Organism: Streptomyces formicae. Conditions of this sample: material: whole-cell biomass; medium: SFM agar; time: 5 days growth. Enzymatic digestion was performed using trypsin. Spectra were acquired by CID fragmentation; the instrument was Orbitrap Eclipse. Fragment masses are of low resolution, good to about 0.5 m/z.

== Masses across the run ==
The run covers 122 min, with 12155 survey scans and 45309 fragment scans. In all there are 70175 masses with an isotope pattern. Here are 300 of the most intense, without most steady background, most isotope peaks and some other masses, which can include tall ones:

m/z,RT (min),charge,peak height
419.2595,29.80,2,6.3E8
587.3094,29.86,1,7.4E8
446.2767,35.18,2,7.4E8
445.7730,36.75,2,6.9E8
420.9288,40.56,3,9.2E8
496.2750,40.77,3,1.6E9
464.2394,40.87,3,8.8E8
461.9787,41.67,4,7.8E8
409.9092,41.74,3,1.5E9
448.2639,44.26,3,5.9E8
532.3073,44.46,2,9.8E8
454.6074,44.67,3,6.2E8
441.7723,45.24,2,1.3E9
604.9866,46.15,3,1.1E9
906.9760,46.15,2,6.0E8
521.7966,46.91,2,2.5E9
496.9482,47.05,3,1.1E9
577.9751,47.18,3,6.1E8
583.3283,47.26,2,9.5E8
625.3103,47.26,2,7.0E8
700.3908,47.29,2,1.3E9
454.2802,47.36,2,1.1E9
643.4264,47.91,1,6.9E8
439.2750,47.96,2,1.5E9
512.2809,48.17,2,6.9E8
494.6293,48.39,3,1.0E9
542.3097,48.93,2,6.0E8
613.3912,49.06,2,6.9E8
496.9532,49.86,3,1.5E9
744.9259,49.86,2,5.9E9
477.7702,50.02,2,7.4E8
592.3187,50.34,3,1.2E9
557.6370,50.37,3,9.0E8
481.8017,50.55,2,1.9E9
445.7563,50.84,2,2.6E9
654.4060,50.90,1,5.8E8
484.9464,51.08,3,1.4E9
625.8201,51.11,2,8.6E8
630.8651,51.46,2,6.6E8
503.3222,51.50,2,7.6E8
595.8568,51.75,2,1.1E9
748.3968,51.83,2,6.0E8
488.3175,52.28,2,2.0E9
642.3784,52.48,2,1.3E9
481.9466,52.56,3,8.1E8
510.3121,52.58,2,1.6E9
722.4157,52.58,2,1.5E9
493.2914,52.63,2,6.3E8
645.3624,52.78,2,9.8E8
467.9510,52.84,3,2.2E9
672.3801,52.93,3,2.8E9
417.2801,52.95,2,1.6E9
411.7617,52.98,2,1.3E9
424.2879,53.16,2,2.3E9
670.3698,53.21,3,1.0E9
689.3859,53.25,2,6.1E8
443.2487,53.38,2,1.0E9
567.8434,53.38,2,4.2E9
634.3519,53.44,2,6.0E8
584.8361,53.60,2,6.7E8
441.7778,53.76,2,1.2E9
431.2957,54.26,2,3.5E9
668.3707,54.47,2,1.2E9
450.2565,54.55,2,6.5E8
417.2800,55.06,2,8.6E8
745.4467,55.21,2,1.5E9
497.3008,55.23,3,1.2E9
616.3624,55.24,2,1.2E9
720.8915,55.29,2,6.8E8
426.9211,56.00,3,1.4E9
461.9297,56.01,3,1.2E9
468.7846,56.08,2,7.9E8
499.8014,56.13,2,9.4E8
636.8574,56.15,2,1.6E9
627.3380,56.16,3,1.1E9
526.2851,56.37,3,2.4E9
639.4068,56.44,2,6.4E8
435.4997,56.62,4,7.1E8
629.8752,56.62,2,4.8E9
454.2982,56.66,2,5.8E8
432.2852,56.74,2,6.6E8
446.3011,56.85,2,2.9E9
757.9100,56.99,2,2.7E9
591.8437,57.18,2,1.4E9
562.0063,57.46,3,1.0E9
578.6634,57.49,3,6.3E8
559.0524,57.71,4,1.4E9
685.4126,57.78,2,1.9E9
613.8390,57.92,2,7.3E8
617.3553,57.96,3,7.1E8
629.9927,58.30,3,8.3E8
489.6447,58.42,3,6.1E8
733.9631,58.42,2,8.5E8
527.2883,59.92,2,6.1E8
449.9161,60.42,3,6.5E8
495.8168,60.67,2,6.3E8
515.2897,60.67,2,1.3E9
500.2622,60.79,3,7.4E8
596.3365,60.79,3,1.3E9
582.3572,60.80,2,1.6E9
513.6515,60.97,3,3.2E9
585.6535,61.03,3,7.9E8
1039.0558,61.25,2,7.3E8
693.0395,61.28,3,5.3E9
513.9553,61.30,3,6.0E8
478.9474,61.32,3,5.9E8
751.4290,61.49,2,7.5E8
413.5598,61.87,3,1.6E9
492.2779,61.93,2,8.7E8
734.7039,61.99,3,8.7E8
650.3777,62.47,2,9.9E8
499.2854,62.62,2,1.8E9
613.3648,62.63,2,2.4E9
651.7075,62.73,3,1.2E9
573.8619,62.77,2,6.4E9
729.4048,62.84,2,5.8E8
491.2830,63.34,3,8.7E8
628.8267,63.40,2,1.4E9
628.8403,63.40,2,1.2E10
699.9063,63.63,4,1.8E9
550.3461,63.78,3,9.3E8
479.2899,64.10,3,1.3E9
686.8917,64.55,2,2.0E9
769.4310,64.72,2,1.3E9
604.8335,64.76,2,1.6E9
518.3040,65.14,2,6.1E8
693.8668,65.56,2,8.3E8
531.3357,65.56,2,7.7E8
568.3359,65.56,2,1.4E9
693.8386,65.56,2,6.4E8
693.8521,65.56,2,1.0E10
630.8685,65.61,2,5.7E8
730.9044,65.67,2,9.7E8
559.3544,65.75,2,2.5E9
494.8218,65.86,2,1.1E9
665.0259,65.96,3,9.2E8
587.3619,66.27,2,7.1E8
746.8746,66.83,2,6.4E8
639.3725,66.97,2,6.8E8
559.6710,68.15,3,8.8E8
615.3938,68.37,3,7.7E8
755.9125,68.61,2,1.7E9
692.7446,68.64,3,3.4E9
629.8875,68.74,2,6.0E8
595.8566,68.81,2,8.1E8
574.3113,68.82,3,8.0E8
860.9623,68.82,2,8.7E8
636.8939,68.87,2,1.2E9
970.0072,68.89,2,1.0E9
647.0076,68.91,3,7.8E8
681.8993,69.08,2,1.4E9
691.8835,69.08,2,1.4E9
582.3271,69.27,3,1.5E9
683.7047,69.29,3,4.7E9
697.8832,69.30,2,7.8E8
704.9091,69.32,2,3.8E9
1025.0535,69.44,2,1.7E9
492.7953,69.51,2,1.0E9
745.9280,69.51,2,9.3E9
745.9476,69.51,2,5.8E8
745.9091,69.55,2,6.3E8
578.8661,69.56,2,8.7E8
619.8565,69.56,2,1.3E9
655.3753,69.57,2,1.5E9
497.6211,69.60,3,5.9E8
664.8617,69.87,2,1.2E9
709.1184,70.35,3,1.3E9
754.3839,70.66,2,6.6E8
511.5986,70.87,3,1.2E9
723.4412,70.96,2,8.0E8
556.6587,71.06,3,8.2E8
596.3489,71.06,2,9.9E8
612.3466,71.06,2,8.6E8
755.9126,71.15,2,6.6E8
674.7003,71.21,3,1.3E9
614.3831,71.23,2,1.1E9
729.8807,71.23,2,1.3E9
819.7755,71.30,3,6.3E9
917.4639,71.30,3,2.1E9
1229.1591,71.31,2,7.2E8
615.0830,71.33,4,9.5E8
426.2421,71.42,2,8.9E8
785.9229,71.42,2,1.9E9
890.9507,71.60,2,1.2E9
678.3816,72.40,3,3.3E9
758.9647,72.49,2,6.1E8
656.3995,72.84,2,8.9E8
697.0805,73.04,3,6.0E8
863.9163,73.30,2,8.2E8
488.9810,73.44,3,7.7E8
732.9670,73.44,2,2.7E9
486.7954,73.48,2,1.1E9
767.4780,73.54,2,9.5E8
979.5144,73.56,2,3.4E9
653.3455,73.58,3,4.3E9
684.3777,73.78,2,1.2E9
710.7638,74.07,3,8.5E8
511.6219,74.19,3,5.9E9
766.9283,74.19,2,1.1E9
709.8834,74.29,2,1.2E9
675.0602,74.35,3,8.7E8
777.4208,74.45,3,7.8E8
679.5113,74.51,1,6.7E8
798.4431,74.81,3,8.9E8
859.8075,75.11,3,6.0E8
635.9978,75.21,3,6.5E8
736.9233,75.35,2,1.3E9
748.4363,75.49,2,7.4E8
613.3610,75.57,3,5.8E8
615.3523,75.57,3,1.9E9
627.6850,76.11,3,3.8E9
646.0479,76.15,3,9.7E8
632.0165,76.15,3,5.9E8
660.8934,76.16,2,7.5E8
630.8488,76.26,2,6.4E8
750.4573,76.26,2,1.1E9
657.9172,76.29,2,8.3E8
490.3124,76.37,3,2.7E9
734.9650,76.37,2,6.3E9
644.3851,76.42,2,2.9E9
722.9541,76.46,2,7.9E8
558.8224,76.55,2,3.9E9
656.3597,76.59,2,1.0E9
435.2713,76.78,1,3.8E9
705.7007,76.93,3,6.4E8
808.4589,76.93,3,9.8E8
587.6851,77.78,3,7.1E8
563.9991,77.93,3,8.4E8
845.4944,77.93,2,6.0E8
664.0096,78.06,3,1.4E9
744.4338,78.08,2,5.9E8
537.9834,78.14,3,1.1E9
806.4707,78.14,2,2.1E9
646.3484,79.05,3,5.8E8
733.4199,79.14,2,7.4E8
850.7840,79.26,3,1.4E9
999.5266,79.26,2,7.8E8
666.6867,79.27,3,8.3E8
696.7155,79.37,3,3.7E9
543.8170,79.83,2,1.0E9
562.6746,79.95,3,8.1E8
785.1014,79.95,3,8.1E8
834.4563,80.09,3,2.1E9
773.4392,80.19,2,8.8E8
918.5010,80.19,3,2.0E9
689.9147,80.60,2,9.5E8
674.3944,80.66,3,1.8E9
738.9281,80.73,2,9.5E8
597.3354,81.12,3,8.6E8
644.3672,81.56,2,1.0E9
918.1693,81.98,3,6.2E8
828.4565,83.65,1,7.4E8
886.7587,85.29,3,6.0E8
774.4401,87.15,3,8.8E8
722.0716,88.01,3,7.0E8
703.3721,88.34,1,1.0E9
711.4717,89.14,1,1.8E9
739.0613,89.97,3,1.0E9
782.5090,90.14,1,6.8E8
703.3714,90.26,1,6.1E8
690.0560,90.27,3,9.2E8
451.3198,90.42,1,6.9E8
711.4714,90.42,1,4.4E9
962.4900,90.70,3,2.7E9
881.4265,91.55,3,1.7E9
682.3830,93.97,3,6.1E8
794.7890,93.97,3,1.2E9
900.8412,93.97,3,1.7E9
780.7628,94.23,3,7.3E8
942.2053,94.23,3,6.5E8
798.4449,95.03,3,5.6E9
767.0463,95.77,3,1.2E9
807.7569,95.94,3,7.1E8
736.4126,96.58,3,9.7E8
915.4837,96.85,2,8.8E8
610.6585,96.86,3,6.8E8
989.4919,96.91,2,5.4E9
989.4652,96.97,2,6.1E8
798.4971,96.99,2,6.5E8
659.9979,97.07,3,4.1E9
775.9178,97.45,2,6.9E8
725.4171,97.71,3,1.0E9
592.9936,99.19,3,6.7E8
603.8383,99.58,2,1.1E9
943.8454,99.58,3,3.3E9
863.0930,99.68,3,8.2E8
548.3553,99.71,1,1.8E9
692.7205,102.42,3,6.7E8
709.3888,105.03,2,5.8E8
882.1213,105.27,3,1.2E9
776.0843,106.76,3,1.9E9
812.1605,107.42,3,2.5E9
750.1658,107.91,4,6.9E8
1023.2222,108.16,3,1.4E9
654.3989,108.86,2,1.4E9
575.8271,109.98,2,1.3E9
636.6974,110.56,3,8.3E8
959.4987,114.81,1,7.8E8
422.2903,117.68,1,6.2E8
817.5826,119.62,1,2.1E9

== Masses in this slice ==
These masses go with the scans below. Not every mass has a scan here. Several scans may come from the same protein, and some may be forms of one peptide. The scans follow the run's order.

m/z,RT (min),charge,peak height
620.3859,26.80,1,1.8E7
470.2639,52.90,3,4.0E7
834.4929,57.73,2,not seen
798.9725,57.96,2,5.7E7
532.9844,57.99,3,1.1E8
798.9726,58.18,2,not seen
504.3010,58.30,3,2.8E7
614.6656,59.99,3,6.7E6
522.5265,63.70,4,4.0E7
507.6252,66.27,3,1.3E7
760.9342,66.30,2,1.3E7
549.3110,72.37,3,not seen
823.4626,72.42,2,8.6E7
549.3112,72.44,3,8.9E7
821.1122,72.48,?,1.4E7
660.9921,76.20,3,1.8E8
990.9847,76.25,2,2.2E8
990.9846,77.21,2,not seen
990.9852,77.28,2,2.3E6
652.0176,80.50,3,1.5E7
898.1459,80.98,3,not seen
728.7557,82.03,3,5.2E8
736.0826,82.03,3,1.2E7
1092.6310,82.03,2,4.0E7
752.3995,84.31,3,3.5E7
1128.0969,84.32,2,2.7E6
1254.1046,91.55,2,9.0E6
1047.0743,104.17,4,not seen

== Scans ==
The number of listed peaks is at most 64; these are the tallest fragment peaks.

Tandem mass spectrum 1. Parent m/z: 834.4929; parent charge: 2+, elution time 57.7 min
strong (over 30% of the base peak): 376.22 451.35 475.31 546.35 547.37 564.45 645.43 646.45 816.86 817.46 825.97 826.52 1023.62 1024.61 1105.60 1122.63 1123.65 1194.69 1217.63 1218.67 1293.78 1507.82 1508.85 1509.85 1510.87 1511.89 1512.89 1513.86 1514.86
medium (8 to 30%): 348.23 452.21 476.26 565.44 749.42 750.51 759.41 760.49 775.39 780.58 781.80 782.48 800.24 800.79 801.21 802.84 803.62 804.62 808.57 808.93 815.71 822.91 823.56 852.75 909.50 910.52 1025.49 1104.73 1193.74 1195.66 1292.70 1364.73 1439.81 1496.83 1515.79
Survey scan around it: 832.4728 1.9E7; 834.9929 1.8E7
Proposed peptide: [TMTpro]-AVAVNC[Carbamidomethyl]GQIK[TMTpro]
Estimated probability: 0.99
Close rivals: n/a
Peaks accounted for:
451.35  y1
376.22  b1
645.43  b4
475.31  b2
546.35  b3
1023.62  y6
1122.63  y7
564.45  y2
1217.63  b9
452.21  y1 M+1
1193.74  y8
759.41  b5
749.42  y4
476.26  b2 M+1
909.50  y5
760.49  b5 M+1
1104.73  b8
348.23  a1
1292.70  y9
565.44  y2 M+1

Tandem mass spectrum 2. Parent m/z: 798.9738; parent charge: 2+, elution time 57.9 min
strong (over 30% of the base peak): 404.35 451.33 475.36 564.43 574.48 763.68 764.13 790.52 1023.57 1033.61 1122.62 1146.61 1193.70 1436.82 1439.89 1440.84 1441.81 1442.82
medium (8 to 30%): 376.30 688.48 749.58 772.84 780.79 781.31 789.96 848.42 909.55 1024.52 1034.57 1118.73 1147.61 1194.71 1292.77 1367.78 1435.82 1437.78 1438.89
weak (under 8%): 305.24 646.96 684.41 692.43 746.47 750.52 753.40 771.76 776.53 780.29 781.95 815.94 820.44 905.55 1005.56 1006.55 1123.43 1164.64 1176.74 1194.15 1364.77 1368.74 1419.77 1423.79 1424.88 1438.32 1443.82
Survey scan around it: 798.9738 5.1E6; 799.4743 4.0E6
Against scan 1, this peptide measures about 71.04 Da lighter. The peaks in common include scan 1's y1, y2, y4, y5, y6, y7 and y8. Moved by the same mass: scan 1's b2 to 404.35 (b1 here), b3 to 475.36 (b2 here), b4 to 574.48 (b3 here), b5 to 688.48 (b4 here), b8 to 1033.61 (b7 here).
Proposed peptide: [TMTpro]-VAVNC[Carbamidomethyl]GQIK[TMTpro]
Estimated probability: 0.99
Close rivals: n/a
Peaks accounted for:
1193.70  y8
1146.61  b8
1023.57  y6
451.33  y1
574.48  b3
404.35  b1
1033.61  b7
475.36  b2
1122.62  y7
564.43  y2
909.55  y5
749.58  y4
789.96  prec-18^2
688.48  b4
376.30  a1
1147.61  b8 M+1
848.42  b5
1034.57  b7 M+1
1118.73  a8
1024.52  y6 M+1
1176.74  y8-17
905.55  b6
1006.55  y6-17
692.43  y3
1123.43  y7 M+1
820.44  a5
750.52  y4 M+1

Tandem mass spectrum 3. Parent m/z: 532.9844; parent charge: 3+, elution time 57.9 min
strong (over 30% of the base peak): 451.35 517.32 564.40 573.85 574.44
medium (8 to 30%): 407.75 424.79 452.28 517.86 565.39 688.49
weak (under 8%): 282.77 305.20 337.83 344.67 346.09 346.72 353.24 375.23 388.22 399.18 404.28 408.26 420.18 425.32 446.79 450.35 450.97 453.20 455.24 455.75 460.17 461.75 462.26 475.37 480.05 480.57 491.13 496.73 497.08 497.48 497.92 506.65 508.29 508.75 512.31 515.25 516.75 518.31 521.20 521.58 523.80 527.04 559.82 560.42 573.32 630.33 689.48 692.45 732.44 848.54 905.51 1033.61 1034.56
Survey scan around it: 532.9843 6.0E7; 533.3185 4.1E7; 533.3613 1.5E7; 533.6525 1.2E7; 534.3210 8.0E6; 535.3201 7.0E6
The same neutral mass as scan 2, in a different charge state and at about the same time. Recurring here: that scan's b3, b4, b5, b6, b7, y1, y2 and y3.
Proposed peptide: [TMTpro]-VAVNC[Carbamidomethyl]GQIK[TMTpro]
Estimated probability: 0.99
Close rivals: n/a
Peaks accounted for:
573.85  b8^2
451.35  y1
517.32  b7^2
574.44  b3
564.40  y2
424.79  b5^2
565.39  y2 M+1
452.28  y1 M+1
688.49  b4
455.24  y5^2
1033.61  b7
512.31  y6^2
508.29  b7-18^2
848.54  b5
905.51  b6
475.37  b2
692.45  y3
404.28  b1
689.48  b4 M+1
1034.56  b7 M+1

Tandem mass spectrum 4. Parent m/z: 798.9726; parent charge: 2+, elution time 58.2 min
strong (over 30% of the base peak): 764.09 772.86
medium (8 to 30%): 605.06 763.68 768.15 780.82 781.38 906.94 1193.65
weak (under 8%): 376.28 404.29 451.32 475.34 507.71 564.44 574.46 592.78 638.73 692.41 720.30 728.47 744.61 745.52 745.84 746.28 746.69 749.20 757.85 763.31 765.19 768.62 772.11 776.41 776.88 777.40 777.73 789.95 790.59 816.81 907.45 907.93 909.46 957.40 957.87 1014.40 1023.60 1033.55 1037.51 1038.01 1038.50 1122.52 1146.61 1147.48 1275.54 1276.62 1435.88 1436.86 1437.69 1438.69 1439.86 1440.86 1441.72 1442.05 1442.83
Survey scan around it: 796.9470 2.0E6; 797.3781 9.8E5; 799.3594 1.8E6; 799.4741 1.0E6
Same neutral mass as scan 3, at another charge and at about the same time. Shared peaks include scan 3's b1, b2, b3, b7, y1, y2 and y3.
Proposed peptide: [TMTpro]-VAVNC[Carbamidomethyl]GQIK[TMTpro]
Estimated probability: 0.90
Close rivals: n/a
Peaks accounted for:
1193.65  y8
1023.60  y6
1146.61  b8
451.32  y1
789.95  prec-18^2
404.29  b1
1033.55  b7
692.41  y3
574.46  b3
564.44  y2
475.34  b2
1147.48  b8 M+1
909.46  y5
376.28  a1

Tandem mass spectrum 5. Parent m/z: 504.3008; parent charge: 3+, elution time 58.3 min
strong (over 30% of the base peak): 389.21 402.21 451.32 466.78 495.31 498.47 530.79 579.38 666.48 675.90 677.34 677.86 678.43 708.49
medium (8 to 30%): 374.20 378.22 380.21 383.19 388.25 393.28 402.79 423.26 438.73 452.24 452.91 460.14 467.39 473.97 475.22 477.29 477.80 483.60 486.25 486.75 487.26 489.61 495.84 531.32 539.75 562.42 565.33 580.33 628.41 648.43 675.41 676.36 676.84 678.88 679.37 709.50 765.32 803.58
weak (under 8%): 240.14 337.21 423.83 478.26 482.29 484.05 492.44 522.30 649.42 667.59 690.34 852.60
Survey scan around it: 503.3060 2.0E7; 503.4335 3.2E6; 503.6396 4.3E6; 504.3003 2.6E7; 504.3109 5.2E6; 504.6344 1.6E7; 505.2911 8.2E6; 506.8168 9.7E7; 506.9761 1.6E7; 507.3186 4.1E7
Proposed peptide: [TMTpro]-LFTHEQK[TMTpro]
Estimated probability: 0.99
Close rivals: n/a
Peaks accounted for:
466.78  b5^2
498.47  prec-18^3
451.32  y1
579.38  y2
402.21  b4^2
708.49  y3
530.79  b6^2
666.48  b3
423.26  y4^2
562.42  y2-17
803.58  b4
452.24  y1 M+1
565.33  b2
648.43  b3-18
580.33  y2 M+1
709.50  y3 M+1
473.97  y5^2
667.59  b3 M+1
690.34  y3-18

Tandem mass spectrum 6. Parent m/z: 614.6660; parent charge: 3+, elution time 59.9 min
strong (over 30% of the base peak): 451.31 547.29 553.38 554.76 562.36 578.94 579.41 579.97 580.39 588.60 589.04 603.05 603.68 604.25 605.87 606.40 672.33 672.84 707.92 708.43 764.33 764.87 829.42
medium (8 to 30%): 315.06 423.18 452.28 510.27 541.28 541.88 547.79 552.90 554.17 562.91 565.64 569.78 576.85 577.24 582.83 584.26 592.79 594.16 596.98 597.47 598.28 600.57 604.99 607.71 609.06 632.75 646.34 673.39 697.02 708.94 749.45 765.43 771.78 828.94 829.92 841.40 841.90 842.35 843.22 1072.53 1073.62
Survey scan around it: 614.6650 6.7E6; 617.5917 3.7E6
Compared with scan 5, this peptide measures about 331.10 Da heavier. Shared peaks include scan 5's y1, y2 and y3. Shifted by that mass, divided by the ion's charge: scan 5's b5^2 to 632.75 (b11^2 here).
Proposed peptide: NAELAHLFTHEQK[TMTpro]
Estimated probability: 0.99
Close rivals: n/a
Peaks accounted for:
708.43  y3
672.84  y8^2
764.87  y10^2
603.68  y7^2
451.31  y1
829.42  y11^2
579.41  y2
547.29  y6^2
707.92  y9^2
576.85  y12^3
510.27  y10^3
315.06  b3
632.75  b11^2
452.28  y1 M+1
749.45  b7
609.06  prec-18^3

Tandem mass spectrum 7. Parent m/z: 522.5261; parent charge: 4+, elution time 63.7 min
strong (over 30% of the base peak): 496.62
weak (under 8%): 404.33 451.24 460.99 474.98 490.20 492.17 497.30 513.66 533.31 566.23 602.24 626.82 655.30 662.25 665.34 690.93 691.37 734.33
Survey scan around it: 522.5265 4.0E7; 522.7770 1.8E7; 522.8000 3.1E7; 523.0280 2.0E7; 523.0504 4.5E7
Proposed peptide: [TMTpro]-VESSGASHHLLVDFER
Estimated probability: 0.90
Close rivals: n/a
Peaks accounted for:
474.98  b11^3
665.34  y5
690.93  y12^2

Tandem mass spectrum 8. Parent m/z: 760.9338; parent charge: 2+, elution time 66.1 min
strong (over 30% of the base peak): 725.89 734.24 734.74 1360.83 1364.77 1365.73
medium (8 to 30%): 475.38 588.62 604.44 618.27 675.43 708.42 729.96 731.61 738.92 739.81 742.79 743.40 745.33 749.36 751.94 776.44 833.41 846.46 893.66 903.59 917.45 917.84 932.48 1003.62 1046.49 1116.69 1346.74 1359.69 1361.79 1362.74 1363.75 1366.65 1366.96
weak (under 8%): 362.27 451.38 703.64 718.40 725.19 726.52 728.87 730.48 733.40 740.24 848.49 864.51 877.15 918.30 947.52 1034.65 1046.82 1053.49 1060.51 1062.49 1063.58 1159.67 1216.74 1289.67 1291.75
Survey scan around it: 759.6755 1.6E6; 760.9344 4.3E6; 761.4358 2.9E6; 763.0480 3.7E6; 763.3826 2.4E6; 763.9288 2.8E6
Proposed peptide: [TMTpro]-GLEATGVALTER
Estimated probability: 0.99
Close rivals: n/a
Peaks accounted for:
751.94  prec-18^2
917.45  y9
604.44  b3
1346.74  b11
745.33  y7
1046.49  y10
932.48  b7
475.38  b2
1116.69  b9
1003.62  b8
846.46  y8
833.41  b6
776.44  b5
675.43  b4
1159.67  y11
362.27  b1

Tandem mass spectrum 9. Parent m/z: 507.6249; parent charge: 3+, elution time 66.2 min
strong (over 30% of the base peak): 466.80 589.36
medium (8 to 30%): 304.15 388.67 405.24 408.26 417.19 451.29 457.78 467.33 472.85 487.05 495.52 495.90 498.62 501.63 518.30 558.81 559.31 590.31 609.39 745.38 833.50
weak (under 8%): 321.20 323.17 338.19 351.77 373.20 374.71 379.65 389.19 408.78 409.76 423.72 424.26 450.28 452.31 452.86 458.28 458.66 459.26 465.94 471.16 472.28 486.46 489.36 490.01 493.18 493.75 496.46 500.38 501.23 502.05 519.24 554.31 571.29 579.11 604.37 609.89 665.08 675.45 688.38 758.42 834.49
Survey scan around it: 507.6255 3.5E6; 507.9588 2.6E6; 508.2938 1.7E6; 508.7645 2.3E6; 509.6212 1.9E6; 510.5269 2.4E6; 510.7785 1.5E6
Same neutral mass as scan 8, at another charge and at about the same time. Shared peaks include that scan's b3, b4, b6 and y7.
Proposed peptide: [TMTpro]-GLEATGVALTER
Estimated probability: 0.99
Close rivals: n/a
Peaks accounted for:
466.80  b7^2
589.36  y5
518.30  y4
558.81  b9^2
408.26  b6-18^2
405.24  y3
609.39  b10^2
417.19  b6^2
745.38  y7
457.78  b7-18^2
304.15  y2
590.31  y5 M+1
833.50  b6
675.45  b4
688.38  y6
519.24  y4 M+1
604.37  b3
423.72  y8^2
373.20  y7^2
834.49  b6 M+1
758.42  b5-18

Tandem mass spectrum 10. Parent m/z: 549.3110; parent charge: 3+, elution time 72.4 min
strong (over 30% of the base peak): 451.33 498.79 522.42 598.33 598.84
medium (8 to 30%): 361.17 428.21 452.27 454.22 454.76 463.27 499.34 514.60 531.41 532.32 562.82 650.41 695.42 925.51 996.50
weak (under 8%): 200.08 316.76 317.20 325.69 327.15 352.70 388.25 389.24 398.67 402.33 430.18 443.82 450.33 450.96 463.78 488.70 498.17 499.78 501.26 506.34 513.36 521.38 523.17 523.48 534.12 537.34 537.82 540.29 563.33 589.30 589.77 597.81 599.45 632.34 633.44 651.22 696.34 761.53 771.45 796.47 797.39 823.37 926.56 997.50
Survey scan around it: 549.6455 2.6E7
Proposed peptide: [TMTpro]-FGWTEAQAK[TMTpro]
Estimated probability: 0.99
Close rivals: n/a
Peaks accounted for:
451.33  y1
498.79  b6^2
522.42  y2
454.22  b5-18^2
463.27  b5^2
650.41  y3
925.51  b5
562.82  b7^2
695.42  b3
361.17  y4^2
996.50  b6
796.47  b4
325.69  y3^2
926.56  b5 M+1
597.81  y8^2
997.50  b6 M+1
633.44  y3-17
797.39  b4 M+1
651.22  y3 M+1
696.34  b3 M+1

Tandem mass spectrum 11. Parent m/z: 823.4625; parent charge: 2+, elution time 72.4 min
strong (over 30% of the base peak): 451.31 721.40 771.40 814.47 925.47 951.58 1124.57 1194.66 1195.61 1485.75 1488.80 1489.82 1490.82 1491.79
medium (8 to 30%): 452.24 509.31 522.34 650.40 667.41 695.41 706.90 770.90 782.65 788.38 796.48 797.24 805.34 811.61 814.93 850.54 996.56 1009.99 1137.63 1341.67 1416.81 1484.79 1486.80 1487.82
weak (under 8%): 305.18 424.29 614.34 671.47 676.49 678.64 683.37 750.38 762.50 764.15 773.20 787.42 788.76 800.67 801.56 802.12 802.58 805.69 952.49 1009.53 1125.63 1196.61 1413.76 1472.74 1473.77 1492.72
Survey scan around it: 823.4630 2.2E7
Same neutral mass as scan 10, at another charge and at about the same time. Shared peaks include that scan's b3, b4, b5, b6, y1, y2 and y3.
Proposed peptide: [TMTpro]-FGWTEAQAK[TMTpro]
Estimated probability: 0.99
Close rivals: n/a
Peaks accounted for:
1194.66  y8
451.31  y1
1124.57  b7
951.58  y6
814.47  prec-18^2
721.40  y4
925.47  b5
522.34  y2
695.41  b3
452.24  b1
796.48  b4
996.56  b6
850.54  y5
650.40  y3
667.41  a3
1137.63  y7
509.31  b2
1125.63  b7 M+1
424.29  a1
952.49  y6 M+1

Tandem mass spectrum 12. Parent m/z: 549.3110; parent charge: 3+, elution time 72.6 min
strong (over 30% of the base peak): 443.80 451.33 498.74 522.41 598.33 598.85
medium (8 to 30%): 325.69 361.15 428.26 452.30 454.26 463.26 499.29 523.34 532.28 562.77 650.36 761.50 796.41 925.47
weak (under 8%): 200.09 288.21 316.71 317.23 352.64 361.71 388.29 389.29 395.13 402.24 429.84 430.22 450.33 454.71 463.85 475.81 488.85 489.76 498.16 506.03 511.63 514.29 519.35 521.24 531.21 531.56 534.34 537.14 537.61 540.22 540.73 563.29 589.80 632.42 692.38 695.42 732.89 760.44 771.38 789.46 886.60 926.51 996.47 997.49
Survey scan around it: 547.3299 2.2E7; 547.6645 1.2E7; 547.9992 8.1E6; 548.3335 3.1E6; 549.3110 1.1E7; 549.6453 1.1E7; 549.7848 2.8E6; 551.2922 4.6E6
The same precursor as scan 10 and at about the same time. Recurring here: that scan's b6, b6^2, b7^2, y1, y2, y3, y3^2 and y4^2.
Proposed peptide: [TMTpro]-FGWTEAQAK[TMTpro]
Estimated probability: 0.99
Close rivals: n/a
Peaks accounted for:
451.33  y1
498.74  b6^2
522.41  y2
463.26  b5^2
454.26  b5-18^2
925.47  b5
523.34  y2 M+1
650.36  y3
562.77  b7^2
361.15  y4^2
796.41  b4
325.69  y3^2
695.42  b3
996.47  b6
632.42  y3-18
926.51  b5 M+1
997.49  b6 M+1

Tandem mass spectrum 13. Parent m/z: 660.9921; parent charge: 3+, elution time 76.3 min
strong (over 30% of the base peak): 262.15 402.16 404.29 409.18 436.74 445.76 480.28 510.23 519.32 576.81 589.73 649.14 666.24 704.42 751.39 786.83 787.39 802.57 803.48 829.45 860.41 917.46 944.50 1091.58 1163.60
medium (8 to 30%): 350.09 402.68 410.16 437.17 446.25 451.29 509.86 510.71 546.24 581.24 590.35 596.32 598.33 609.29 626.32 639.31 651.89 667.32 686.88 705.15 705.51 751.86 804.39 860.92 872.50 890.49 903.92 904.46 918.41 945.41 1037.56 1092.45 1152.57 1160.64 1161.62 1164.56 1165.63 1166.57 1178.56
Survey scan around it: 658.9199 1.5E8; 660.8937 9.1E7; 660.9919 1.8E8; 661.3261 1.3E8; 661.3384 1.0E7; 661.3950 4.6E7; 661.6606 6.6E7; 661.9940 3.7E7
Proposed peptide: [TMTpro]-VDGQVSFDYGEAFSR
Estimated probability: 0.99
Close rivals: n/a
Peaks accounted for:
803.48  b5
519.32  b2 or b7^2
786.83  b12^2
704.42  b4
576.81  b8^2
944.50  y8
480.28  y4
404.29  b1
409.18  y3
860.41  b13^2
751.39  b11^2
829.45  y7
666.24  y6
589.73  y10^2
1091.58  y9
262.15  y2
1152.57  b8
609.29  y5
890.49  b6
1178.56  y10
872.50  b6-18
686.88  b10^2
903.92  b14^2
945.41  y8 M+1
1092.45  y9 M+1
667.32  y6 M+1
804.39  b5 M+1
546.24  y9^2
1037.56  b7
639.31  y11^2
410.16  y3 M+1

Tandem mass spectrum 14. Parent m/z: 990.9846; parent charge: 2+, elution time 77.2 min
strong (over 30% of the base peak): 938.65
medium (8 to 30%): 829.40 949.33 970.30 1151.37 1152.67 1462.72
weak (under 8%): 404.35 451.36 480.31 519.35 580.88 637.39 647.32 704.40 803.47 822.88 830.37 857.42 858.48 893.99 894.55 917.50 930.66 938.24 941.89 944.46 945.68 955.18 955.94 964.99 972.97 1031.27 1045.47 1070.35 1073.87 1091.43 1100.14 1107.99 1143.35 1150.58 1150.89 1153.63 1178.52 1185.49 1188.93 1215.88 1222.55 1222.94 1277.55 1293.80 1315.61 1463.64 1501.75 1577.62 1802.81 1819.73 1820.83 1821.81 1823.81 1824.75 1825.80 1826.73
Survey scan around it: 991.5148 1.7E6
The same neutral mass as scan 13, at another charge. Shared peaks include scan 13's b4, b5, b8, y4, y7 and y10.
Proposed peptide: [TMTpro]-VDGQVSFDYGEAFSR
Estimated probability: 0.99
Close rivals: n/a
Peaks accounted for:
1462.72  y13
829.40  y7
1152.67  b8
519.35  b2
1577.62  y14
1178.52  y10
803.47  b5
1463.64  y13 M+1
580.88  y10-18^2
1277.55  y11
1501.75  b11
704.40  b4
830.37  y7 M+1
1315.61  b9
1153.63  b8 M+1
480.31  y4

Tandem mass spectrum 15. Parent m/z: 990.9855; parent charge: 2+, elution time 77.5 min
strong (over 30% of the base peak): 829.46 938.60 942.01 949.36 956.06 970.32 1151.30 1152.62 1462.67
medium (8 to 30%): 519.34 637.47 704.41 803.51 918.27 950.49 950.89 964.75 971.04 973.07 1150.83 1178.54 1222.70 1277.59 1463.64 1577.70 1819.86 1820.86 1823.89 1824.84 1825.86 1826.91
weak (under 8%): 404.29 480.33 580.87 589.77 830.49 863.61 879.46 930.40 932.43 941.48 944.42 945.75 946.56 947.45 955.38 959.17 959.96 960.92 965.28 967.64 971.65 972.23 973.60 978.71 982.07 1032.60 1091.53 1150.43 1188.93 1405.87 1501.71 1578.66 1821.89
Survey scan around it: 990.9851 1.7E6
Same precursor as scan 14 and at about the same time. Recurring here: scan 14's b8, b11, y4, y7, y10, y11, y13 and y14.
Proposed peptide: [TMTpro]-VDGQVSFDYGEAFSR
Estimated probability: 0.99
Close rivals: n/a
Peaks accounted for:
829.46  y7
1152.62  b8
1462.67  y13
519.34  b2
1577.70  y14
1178.54  y10
803.51  b5
704.41  b4
1463.64  y13 M+1
1277.59  y11
1501.71  b11
580.87  y10-18^2
1091.53  y9
944.42  y8
982.07  prec-18^2
480.33  y4
404.29  b1
830.49  y7 M+1
1578.66  y14 M+1
589.77  y10^2

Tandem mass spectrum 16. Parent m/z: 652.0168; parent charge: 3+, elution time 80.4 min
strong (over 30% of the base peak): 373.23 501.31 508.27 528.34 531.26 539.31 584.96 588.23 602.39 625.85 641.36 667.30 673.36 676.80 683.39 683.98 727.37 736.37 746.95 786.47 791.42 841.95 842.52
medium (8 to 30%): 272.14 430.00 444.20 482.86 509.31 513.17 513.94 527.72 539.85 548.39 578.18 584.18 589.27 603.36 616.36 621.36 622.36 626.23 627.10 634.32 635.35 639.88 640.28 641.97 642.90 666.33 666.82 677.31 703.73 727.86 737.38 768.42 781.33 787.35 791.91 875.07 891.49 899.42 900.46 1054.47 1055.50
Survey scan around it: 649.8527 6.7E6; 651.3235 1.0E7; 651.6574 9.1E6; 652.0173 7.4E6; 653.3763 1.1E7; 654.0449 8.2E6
Proposed peptide: [TMTpro]-LSFENC[Carbamidomethyl]IIATGATPR
Estimated probability: 0.99
Close rivals: n/a
Peaks accounted for:
584.96  b7^2
641.36  b8^2
791.42  b12^2
841.95  b13^2
676.80  b9^2
727.37  b10^2
602.39  y6
786.47  y8
746.95  b11-18^2
673.36  y7
501.31  y5
373.23  y3
272.14  y2
899.42  y9
603.36  y6 M+1
787.35  y8 M+1
444.20  y4

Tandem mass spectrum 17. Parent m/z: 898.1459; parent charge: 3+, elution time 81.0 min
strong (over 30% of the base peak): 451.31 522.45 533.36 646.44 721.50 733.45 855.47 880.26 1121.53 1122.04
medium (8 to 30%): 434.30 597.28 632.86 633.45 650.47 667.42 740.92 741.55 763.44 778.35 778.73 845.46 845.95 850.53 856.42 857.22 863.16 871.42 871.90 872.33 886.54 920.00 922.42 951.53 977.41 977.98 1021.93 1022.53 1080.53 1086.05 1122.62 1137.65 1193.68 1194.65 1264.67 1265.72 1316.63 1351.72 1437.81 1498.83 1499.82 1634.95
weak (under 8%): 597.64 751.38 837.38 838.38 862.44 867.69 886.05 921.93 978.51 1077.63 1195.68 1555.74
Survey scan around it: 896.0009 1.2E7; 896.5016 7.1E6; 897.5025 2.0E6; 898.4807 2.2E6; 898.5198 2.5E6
Relative to scan 10, this peptide measures about 1046.50 Da heavier. Recurring here: scan 10's y1, y2 and y3. Moved by the same mass, divided by the ion's charge: scan 10's b6^2 to 1021.93 (b16^2 here), b7^2 to 1086.05 (b17^2 here).
Proposed peptide: [TMTpro]-ATYSQPQIASFGWTEAQAK[TMTpro]
Estimated probability: 0.99
Close rivals: n/a
Peaks accounted for:
1121.53  b18^2
451.31  y1
855.47  b5
522.45  y2
721.50  y4
650.47  y3
1194.65  y8
434.30  y1-17
951.53  y6
1264.67  b9
1193.68  b8
1021.93  b16^2
632.86  b9^2
850.53  y5
871.90  b13^2
740.92  b11-18^2
1498.83  b11
778.73  b12^2
856.42  b5 M+1
1351.72  b10
1265.72  b9 M+1
1137.65  y7
1086.05  b17^2
922.42  b14^2
1080.53  b7
667.42  b10-18^2
1555.74  b12
837.38  b5-18
1195.68  y8 M+1

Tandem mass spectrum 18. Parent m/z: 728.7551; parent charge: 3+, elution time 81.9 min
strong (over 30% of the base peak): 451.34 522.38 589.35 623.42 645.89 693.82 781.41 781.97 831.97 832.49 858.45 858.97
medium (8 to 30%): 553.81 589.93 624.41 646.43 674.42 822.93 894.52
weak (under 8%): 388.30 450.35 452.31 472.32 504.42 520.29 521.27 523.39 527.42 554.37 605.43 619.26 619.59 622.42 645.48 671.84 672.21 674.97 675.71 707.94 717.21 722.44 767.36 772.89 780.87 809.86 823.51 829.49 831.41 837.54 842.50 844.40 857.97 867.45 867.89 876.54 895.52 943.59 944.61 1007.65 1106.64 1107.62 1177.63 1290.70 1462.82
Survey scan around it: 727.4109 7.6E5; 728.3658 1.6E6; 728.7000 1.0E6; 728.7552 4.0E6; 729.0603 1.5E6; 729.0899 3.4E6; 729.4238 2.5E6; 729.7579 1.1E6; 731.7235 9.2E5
Proposed peptide: [TMTpro]-TNVPNIYAIGDVTAK[TMTpro]
Estimated probability: 0.99
Close rivals: n/a
Peaks accounted for:
858.45  b14-18^2
451.34  y1
623.42  y3
781.41  b12^2
645.89  b9^2
522.38  y2
831.97  b13^2
589.35  b8^2
674.42  b10^2
894.52  y6
822.93  b13-18^2
553.81  b7^2
624.41  y3 M+1
943.59  b6
1177.63  b8
452.31  y1 M+1
837.54  y5
619.26  b3
523.39  y2 M+1
876.54  y6-18
867.45  b14^2
605.43  y3-18
1106.64  b7
1290.70  b9
520.29  b2
1007.65  y7
895.52  y6 M+1
944.61  b6 M+1
1107.62  b7 M+1
1462.82  b11
722.44  y4

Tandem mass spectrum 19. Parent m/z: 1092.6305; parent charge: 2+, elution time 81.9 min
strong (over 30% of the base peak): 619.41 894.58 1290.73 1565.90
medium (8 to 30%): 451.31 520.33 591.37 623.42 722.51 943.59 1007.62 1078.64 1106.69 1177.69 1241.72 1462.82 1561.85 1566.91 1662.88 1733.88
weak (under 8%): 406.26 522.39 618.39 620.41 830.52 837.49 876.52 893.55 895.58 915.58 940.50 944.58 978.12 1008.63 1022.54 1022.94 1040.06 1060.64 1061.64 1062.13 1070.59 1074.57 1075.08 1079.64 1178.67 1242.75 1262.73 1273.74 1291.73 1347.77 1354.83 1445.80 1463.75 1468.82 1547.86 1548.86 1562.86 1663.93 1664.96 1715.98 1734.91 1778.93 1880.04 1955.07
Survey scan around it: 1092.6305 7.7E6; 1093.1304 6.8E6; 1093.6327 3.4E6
Same neutral mass as scan 18, at another charge and at about the same time. Recurring here: scan 18's b11, y1, y2, y3, y4, y5, y6 and y7.
Proposed peptide: [TMTpro]-TNVPNIYAIGDVTAK[TMTpro]
Estimated probability: 0.99
Close rivals: n/a
Peaks accounted for:
1565.90  y12
619.41  b3
894.58  y6
1290.73  b9
1241.72  y9
1462.82  b11
722.51  y4
943.59  b6
1566.91  y12 M+1
1177.69  b8
1078.64  y8
1007.62  y7
591.37  a3
1561.85  b12
520.33  b2
623.42  y3
451.31  y1
1106.69  b7
1662.88  b13
1733.88  b14
522.39  y2
830.52  b5
1778.93  y14
837.49  y5
1664.96  y13
1291.73  b9 M+1
1347.77  b10
1354.83  y10
1547.86  y12-18
406.26  b1
1715.98  b14-18
1468.82  y11
895.58  y6 M+1
1562.86  b12 M+1
915.58  a6
1242.75  y9 M+1
1463.75  b11 M+1
944.58  b6 M+1
1079.64  y8 M+1
620.41  b3 M+1
1178.67  b8 M+1
1663.93  b13 M+1
1262.73  a9
1008.63  y7 M+1
1273.74  b9-17
1734.91  b14 M+1
1061.64  y8-17
876.52  y6-18
1060.64  y8-18
1445.80  b11-17

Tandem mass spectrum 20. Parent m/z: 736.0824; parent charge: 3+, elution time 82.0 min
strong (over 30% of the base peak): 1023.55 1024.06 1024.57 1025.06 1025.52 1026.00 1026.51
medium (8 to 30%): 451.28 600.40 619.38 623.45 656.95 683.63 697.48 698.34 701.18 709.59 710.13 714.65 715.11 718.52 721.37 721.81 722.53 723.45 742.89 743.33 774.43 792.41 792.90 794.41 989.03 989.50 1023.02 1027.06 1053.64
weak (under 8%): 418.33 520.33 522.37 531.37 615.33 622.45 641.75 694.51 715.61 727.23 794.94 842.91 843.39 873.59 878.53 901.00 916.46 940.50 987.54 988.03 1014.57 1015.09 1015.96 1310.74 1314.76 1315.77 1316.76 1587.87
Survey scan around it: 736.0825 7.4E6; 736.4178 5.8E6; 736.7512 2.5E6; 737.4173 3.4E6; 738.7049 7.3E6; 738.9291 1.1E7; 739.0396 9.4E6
Proposed peptide: [TMTpro]-TNVPNIYAIGDVTAK[TMTpro] and a sodium ion in place of a proton (+21.982 Da), position not fixed by the fragments
Estimated probability: 0.40
Close rivals: anything else (0.60)
Peaks accounted for:
722.53  y4
742.89  b11^2
623.45  y3
619.38  b3
792.41  b12^2
451.28  y1
794.41  y12^2
723.45  y4 M+1
522.37  y2
916.46  y6
842.91  b13^2
1587.87  y12
901.00  y14^2
520.33  b2
878.53  b14^2

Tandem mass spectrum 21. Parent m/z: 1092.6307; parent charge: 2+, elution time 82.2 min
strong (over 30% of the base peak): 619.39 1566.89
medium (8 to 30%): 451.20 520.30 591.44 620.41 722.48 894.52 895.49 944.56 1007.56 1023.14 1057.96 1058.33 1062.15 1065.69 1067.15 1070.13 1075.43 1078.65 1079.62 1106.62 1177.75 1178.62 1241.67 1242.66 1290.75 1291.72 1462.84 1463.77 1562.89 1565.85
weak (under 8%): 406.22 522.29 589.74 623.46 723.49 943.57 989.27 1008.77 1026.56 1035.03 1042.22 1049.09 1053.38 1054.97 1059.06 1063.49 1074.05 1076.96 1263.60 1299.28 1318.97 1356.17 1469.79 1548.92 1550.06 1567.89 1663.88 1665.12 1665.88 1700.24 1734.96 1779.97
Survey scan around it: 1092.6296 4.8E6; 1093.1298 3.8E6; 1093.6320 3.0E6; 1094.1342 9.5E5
Same precursor as scan 19 and at about the same time. Recurring here: that scan's y2, y3, y4, y6, y7, y8, y9 and y12.
Proposed peptide: [TMTpro]-TNVPNIYAIGDVTAK[TMTpro]
Estimated probability: 0.99
Close rivals: n/a
Peaks accounted for:
619.39  b3
722.48  y4
1565.85  y12
894.52  y6
1078.65  y8
1106.62  b7
520.30  b2
1462.84  b11
1290.75  b9
620.41  b3 M+1
1291.72  b9 M+1
591.44  a3
895.49  y6 M+1
1079.62  y8 M+1
1241.67  y9
451.20  y1
1007.56  y7
1177.75  b8
943.57  b6
623.46  y3
723.49  y4 M+1
1548.92  y12-17
406.22  b1
522.29  y2
1550.06  y12-17 M+1

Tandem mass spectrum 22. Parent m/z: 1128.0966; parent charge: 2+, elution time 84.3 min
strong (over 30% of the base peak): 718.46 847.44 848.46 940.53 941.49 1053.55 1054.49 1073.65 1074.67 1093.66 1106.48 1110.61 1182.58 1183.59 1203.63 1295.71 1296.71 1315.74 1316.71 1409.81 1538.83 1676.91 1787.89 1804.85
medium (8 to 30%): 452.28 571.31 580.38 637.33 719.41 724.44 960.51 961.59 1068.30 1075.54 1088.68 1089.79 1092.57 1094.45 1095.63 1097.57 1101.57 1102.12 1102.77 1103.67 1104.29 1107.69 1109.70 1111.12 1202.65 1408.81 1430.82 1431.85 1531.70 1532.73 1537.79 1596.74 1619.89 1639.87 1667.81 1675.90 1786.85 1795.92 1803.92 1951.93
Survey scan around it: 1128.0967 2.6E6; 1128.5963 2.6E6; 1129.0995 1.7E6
Proposed peptide: [TMTpro]-FQGSTDIELIETGVSQAR
Estimated probability: 0.99
Close rivals: n/a
Peaks accounted for:
940.53  b6
1315.74  y12
1073.65  y10
847.44  y8
718.46  y7
1074.67  y10 M+1
1182.58  b8
1295.71  b9
1053.55  b7
452.28  b1
1202.65  y11
960.51  y9
1675.90  y16
719.41  y7 M+1
1537.79  b11
1408.81  b10
580.38  b2
1430.82  y13
1786.85  y17-17
724.44  b4
1531.70  y14
1803.92  y17
637.33  b3

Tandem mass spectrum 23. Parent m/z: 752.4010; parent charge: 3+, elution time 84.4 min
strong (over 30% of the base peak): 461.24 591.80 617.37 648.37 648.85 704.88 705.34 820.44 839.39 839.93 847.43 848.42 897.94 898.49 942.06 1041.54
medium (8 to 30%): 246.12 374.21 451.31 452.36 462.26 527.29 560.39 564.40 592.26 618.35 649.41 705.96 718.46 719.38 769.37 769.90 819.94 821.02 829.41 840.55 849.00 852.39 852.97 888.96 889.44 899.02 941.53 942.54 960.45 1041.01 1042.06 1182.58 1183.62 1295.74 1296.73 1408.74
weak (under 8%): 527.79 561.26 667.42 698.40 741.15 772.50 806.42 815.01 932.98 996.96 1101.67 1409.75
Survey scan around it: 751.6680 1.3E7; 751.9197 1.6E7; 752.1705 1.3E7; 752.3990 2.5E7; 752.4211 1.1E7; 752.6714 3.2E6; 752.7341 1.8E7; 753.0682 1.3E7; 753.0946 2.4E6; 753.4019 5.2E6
The same neutral mass as scan 22, at another charge and at about the same time. Shared peaks include scan 22's b8, b9, b10, y7, y8 and y9.
Proposed peptide: [TMTpro]-FQGSTDIELIETGVSQAR
Estimated probability: 0.99
Close rivals: n/a
Peaks accounted for:
617.37  y6
461.24  y4
705.34  b10^2
839.39  b13-18^2
897.94  b14^2
1041.54  b17^2
847.43  y8
648.37  b9^2
591.80  b8^2
819.94  b12^2
374.21  y3
718.46  y7
941.53  b15^2
618.35  y6 M+1
560.39  y5
888.96  b14-18^2
462.26  y4 M+1
769.37  b11^2
719.38  y7 M+1
246.12  y2
829.41  y8-18 or y16-18^2
527.29  b7^2
1182.58  b8
1295.74  b9
960.45  y9
1408.74  b10
561.26  y5 M+1
1409.75  b10 M+1

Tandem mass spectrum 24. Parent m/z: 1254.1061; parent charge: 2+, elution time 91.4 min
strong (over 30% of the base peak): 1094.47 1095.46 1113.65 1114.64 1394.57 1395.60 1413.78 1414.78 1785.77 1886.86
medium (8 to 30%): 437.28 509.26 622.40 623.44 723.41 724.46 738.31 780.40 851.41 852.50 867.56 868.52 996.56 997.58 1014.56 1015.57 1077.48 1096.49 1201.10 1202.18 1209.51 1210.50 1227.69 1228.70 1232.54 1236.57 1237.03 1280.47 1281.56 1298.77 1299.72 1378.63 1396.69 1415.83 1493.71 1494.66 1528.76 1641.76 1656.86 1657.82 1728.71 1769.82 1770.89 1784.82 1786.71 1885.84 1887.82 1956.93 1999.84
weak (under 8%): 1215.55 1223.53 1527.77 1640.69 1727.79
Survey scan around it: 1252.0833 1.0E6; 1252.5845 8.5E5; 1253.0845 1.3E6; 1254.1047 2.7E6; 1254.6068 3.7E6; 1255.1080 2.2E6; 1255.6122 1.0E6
Proposed peptide: [TMTpro]-GFLTGSFVNADNELGEDDFR
Estimated probability: 0.99
Close rivals: n/a
Peaks accounted for:
1094.47  y9
1095.46  y9 M+1
1413.78  b11
1113.65  b8
1114.64  b8 M+1
1394.57  y12
1227.69  b9
723.41  b4
1784.82  y16
1014.56  b7
738.31  y6
851.41  y7
1298.77  b10
622.40  b3
1209.51  y10
1015.57  b7 M+1
1493.71  y13
867.56  b6
509.26  b2
437.28  y3
1656.86  b13
1885.84  y17
1299.72  b10 M+1
996.56  b7-18
852.50  y7 M+1
1280.47  y11
1769.82  b14
1077.48  y9-17
724.46  b4 M+1
997.58  b7-18 M+1
868.52  b6 M+1
780.40  b5
1527.77  b12
1640.69  y14
1727.79  y15

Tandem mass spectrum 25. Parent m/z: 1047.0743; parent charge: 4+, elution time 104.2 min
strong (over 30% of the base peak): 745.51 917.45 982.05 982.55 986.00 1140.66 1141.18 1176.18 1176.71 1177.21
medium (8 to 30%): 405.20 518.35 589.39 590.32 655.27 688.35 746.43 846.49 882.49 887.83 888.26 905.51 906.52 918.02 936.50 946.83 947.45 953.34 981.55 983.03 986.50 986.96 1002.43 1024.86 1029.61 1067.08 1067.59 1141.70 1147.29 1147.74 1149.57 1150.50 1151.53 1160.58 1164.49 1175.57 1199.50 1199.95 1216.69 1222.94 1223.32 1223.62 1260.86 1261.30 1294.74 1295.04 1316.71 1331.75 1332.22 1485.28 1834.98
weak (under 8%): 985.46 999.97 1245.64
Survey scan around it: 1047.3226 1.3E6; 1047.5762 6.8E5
Proposed peptide: [TMTpro]-QEVLETDK[TMTpro]VLQAIGFAPNVSGYGLEATGVALTER selected as M+1
Estimated probability: 0.55
Close rivals: [TMTpro]-QEVLETDK[TMTpro]VLQAIGFAPN[Deamidated]VSGYGLEATGVALTER (0.45)
The extra dalton could be deamidation or an isotope peak.
Peaks accounted for (first sequence):
1176.18  b16^2
1140.66  b15^2
917.45  y9
982.05  b12^2
745.51  y7
589.39  y5
1331.75  b19^2
986.50  b6-18
518.35  y4
1216.69  y12
846.49  y8
882.49  b10^2
1067.08  b14^2
1147.29  y23^2
946.83  b11^2
1485.28  b22^2
953.34  y19^2
405.20  y3
1175.57  y31^3
688.35  y6
746.43  y7 M+1
590.32  y5 M+1
1245.64  y33-18^3

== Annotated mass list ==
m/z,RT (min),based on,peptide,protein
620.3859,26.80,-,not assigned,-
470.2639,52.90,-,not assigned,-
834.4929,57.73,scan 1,[TMTpro]-AVAVNC[Carbamidomethyl]GQIK[TMTpro],eno
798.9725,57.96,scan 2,[TMTpro]-VAVNC[Carbamidomethyl]GQIK[TMTpro],eno
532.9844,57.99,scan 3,[TMTpro]-VAVNC[Carbamidomethyl]GQIK[TMTpro],eno
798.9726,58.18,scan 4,[TMTpro]-VAVNC[Carbamidomethyl]GQIK[TMTpro],eno
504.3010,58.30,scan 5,[TMTpro]-LFTHEQK[TMTpro],Dihydrolipoyl dehydrogenase (A0A291Q0T0)
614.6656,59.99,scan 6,NAELAHLFTHEQK[TMTpro],Dihydrolipoyl dehydrogenase (A0A291Q0T0)
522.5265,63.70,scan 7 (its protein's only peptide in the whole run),[TMTpro]-VESSGASHHLLVDFER,DUF3558 domain-containing protein (A0A291QD14) (rests on one peptide)
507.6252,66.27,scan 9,[TMTpro]-GLEATGVALTER,Dihydrolipoyl dehydrogenase (A0A291Q0T0)
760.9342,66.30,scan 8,[TMTpro]-GLEATGVALTER,Dihydrolipoyl dehydrogenase (A0A291Q0T0)
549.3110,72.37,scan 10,[TMTpro]-FGWTEAQAK[TMTpro],Dihydrolipoyl dehydrogenase (A0A291Q0T0)
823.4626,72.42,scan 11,[TMTpro]-FGWTEAQAK[TMTpro],Dihydrolipoyl dehydrogenase (A0A291Q0T0)
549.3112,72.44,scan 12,[TMTpro]-FGWTEAQAK[TMTpro],Dihydrolipoyl dehydrogenase (A0A291Q0T0)
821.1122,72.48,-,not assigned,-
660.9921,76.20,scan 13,[TMTpro]-VDGQVSFDYGEAFSR,Dihydrolipoyl dehydrogenase (A0A291Q0T0)
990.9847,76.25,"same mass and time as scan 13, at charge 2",[TMTpro]-VDGQVSFDYGEAFSR,Dihydrolipoyl dehydrogenase (A0A291Q0T0)
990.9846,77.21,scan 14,[TMTpro]-VDGQVSFDYGEAFSR,Dihydrolipoyl dehydrogenase (A0A291Q0T0)
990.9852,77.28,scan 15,[TMTpro]-VDGQVSFDYGEAFSR,Dihydrolipoyl dehydrogenase (A0A291Q0T0)
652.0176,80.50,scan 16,[TMTpro]-LSFENC[Carbamidomethyl]IIATGATPR,Dihydrolipoyl dehydrogenase (A0A291Q0T0)
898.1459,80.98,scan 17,[TMTpro]-ATYSQPQIASFGWTEAQAK[TMTpro],Dihydrolipoyl dehydrogenase (A0A291Q0T0)
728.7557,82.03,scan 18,[TMTpro]-TNVPNIYAIGDVTAK[TMTpro],Dihydrolipoyl dehydrogenase (A0A291Q0T0)
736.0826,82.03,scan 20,[TMTpro]-TNVPNIYAIGDVTAK[TMTpro] + a sodium ion in place of a proton (+21.982 Da) (site open) (only a guess),"Dihydrolipoyl dehydrogenase (A0A291Q0T0), if the peptide is right"
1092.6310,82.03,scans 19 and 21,[TMTpro]-TNVPNIYAIGDVTAK[TMTpro],Dihydrolipoyl dehydrogenase (A0A291Q0T0)
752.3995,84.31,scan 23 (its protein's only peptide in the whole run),[TMTpro]-FQGSTDIELIETGVSQAR,"Putative, related to broad specificity phosphatase (A0A291Q871) (rests on one peptide)"
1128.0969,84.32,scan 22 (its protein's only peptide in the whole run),[TMTpro]-FQGSTDIELIETGVSQAR,"Putative, related to broad specificity phosphatase (A0A291Q871) (rests on one peptide)"
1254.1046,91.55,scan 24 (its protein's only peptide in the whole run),[TMTpro]-GFLTGSFVNADNELGEDDFR,Aldo-keto reductase (A0A291Q7M1) (rests on one peptide)
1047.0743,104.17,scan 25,[TMTpro]-QEVLETDK[TMTpro]VLQAIGFAPNVSGYGLEATGVALTER selected as M+1 (uncertain),Dihydrolipoyl dehydrogenase (A0A291Q0T0)

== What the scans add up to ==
- Scans 1, 2, 3 and 4: 2 peptides of Enolase (eno, A0A291Q9C5). These scans cover residues 377-386 of its 426 residues.
- Scans 5, 6, 8, 9, 10, 11, 12, 13, 14, 15, 16, 17, 18, 19, 21 and 25: 9 peptides of Dihydrolipoyl dehydrogenase (KY5_0322, A0A291Q0T0). These scans cover residues 56-68, 74-88, 136-150, 259-292, 303-317 and 351-369 of its 467 residues. Scan 20 may belong here too.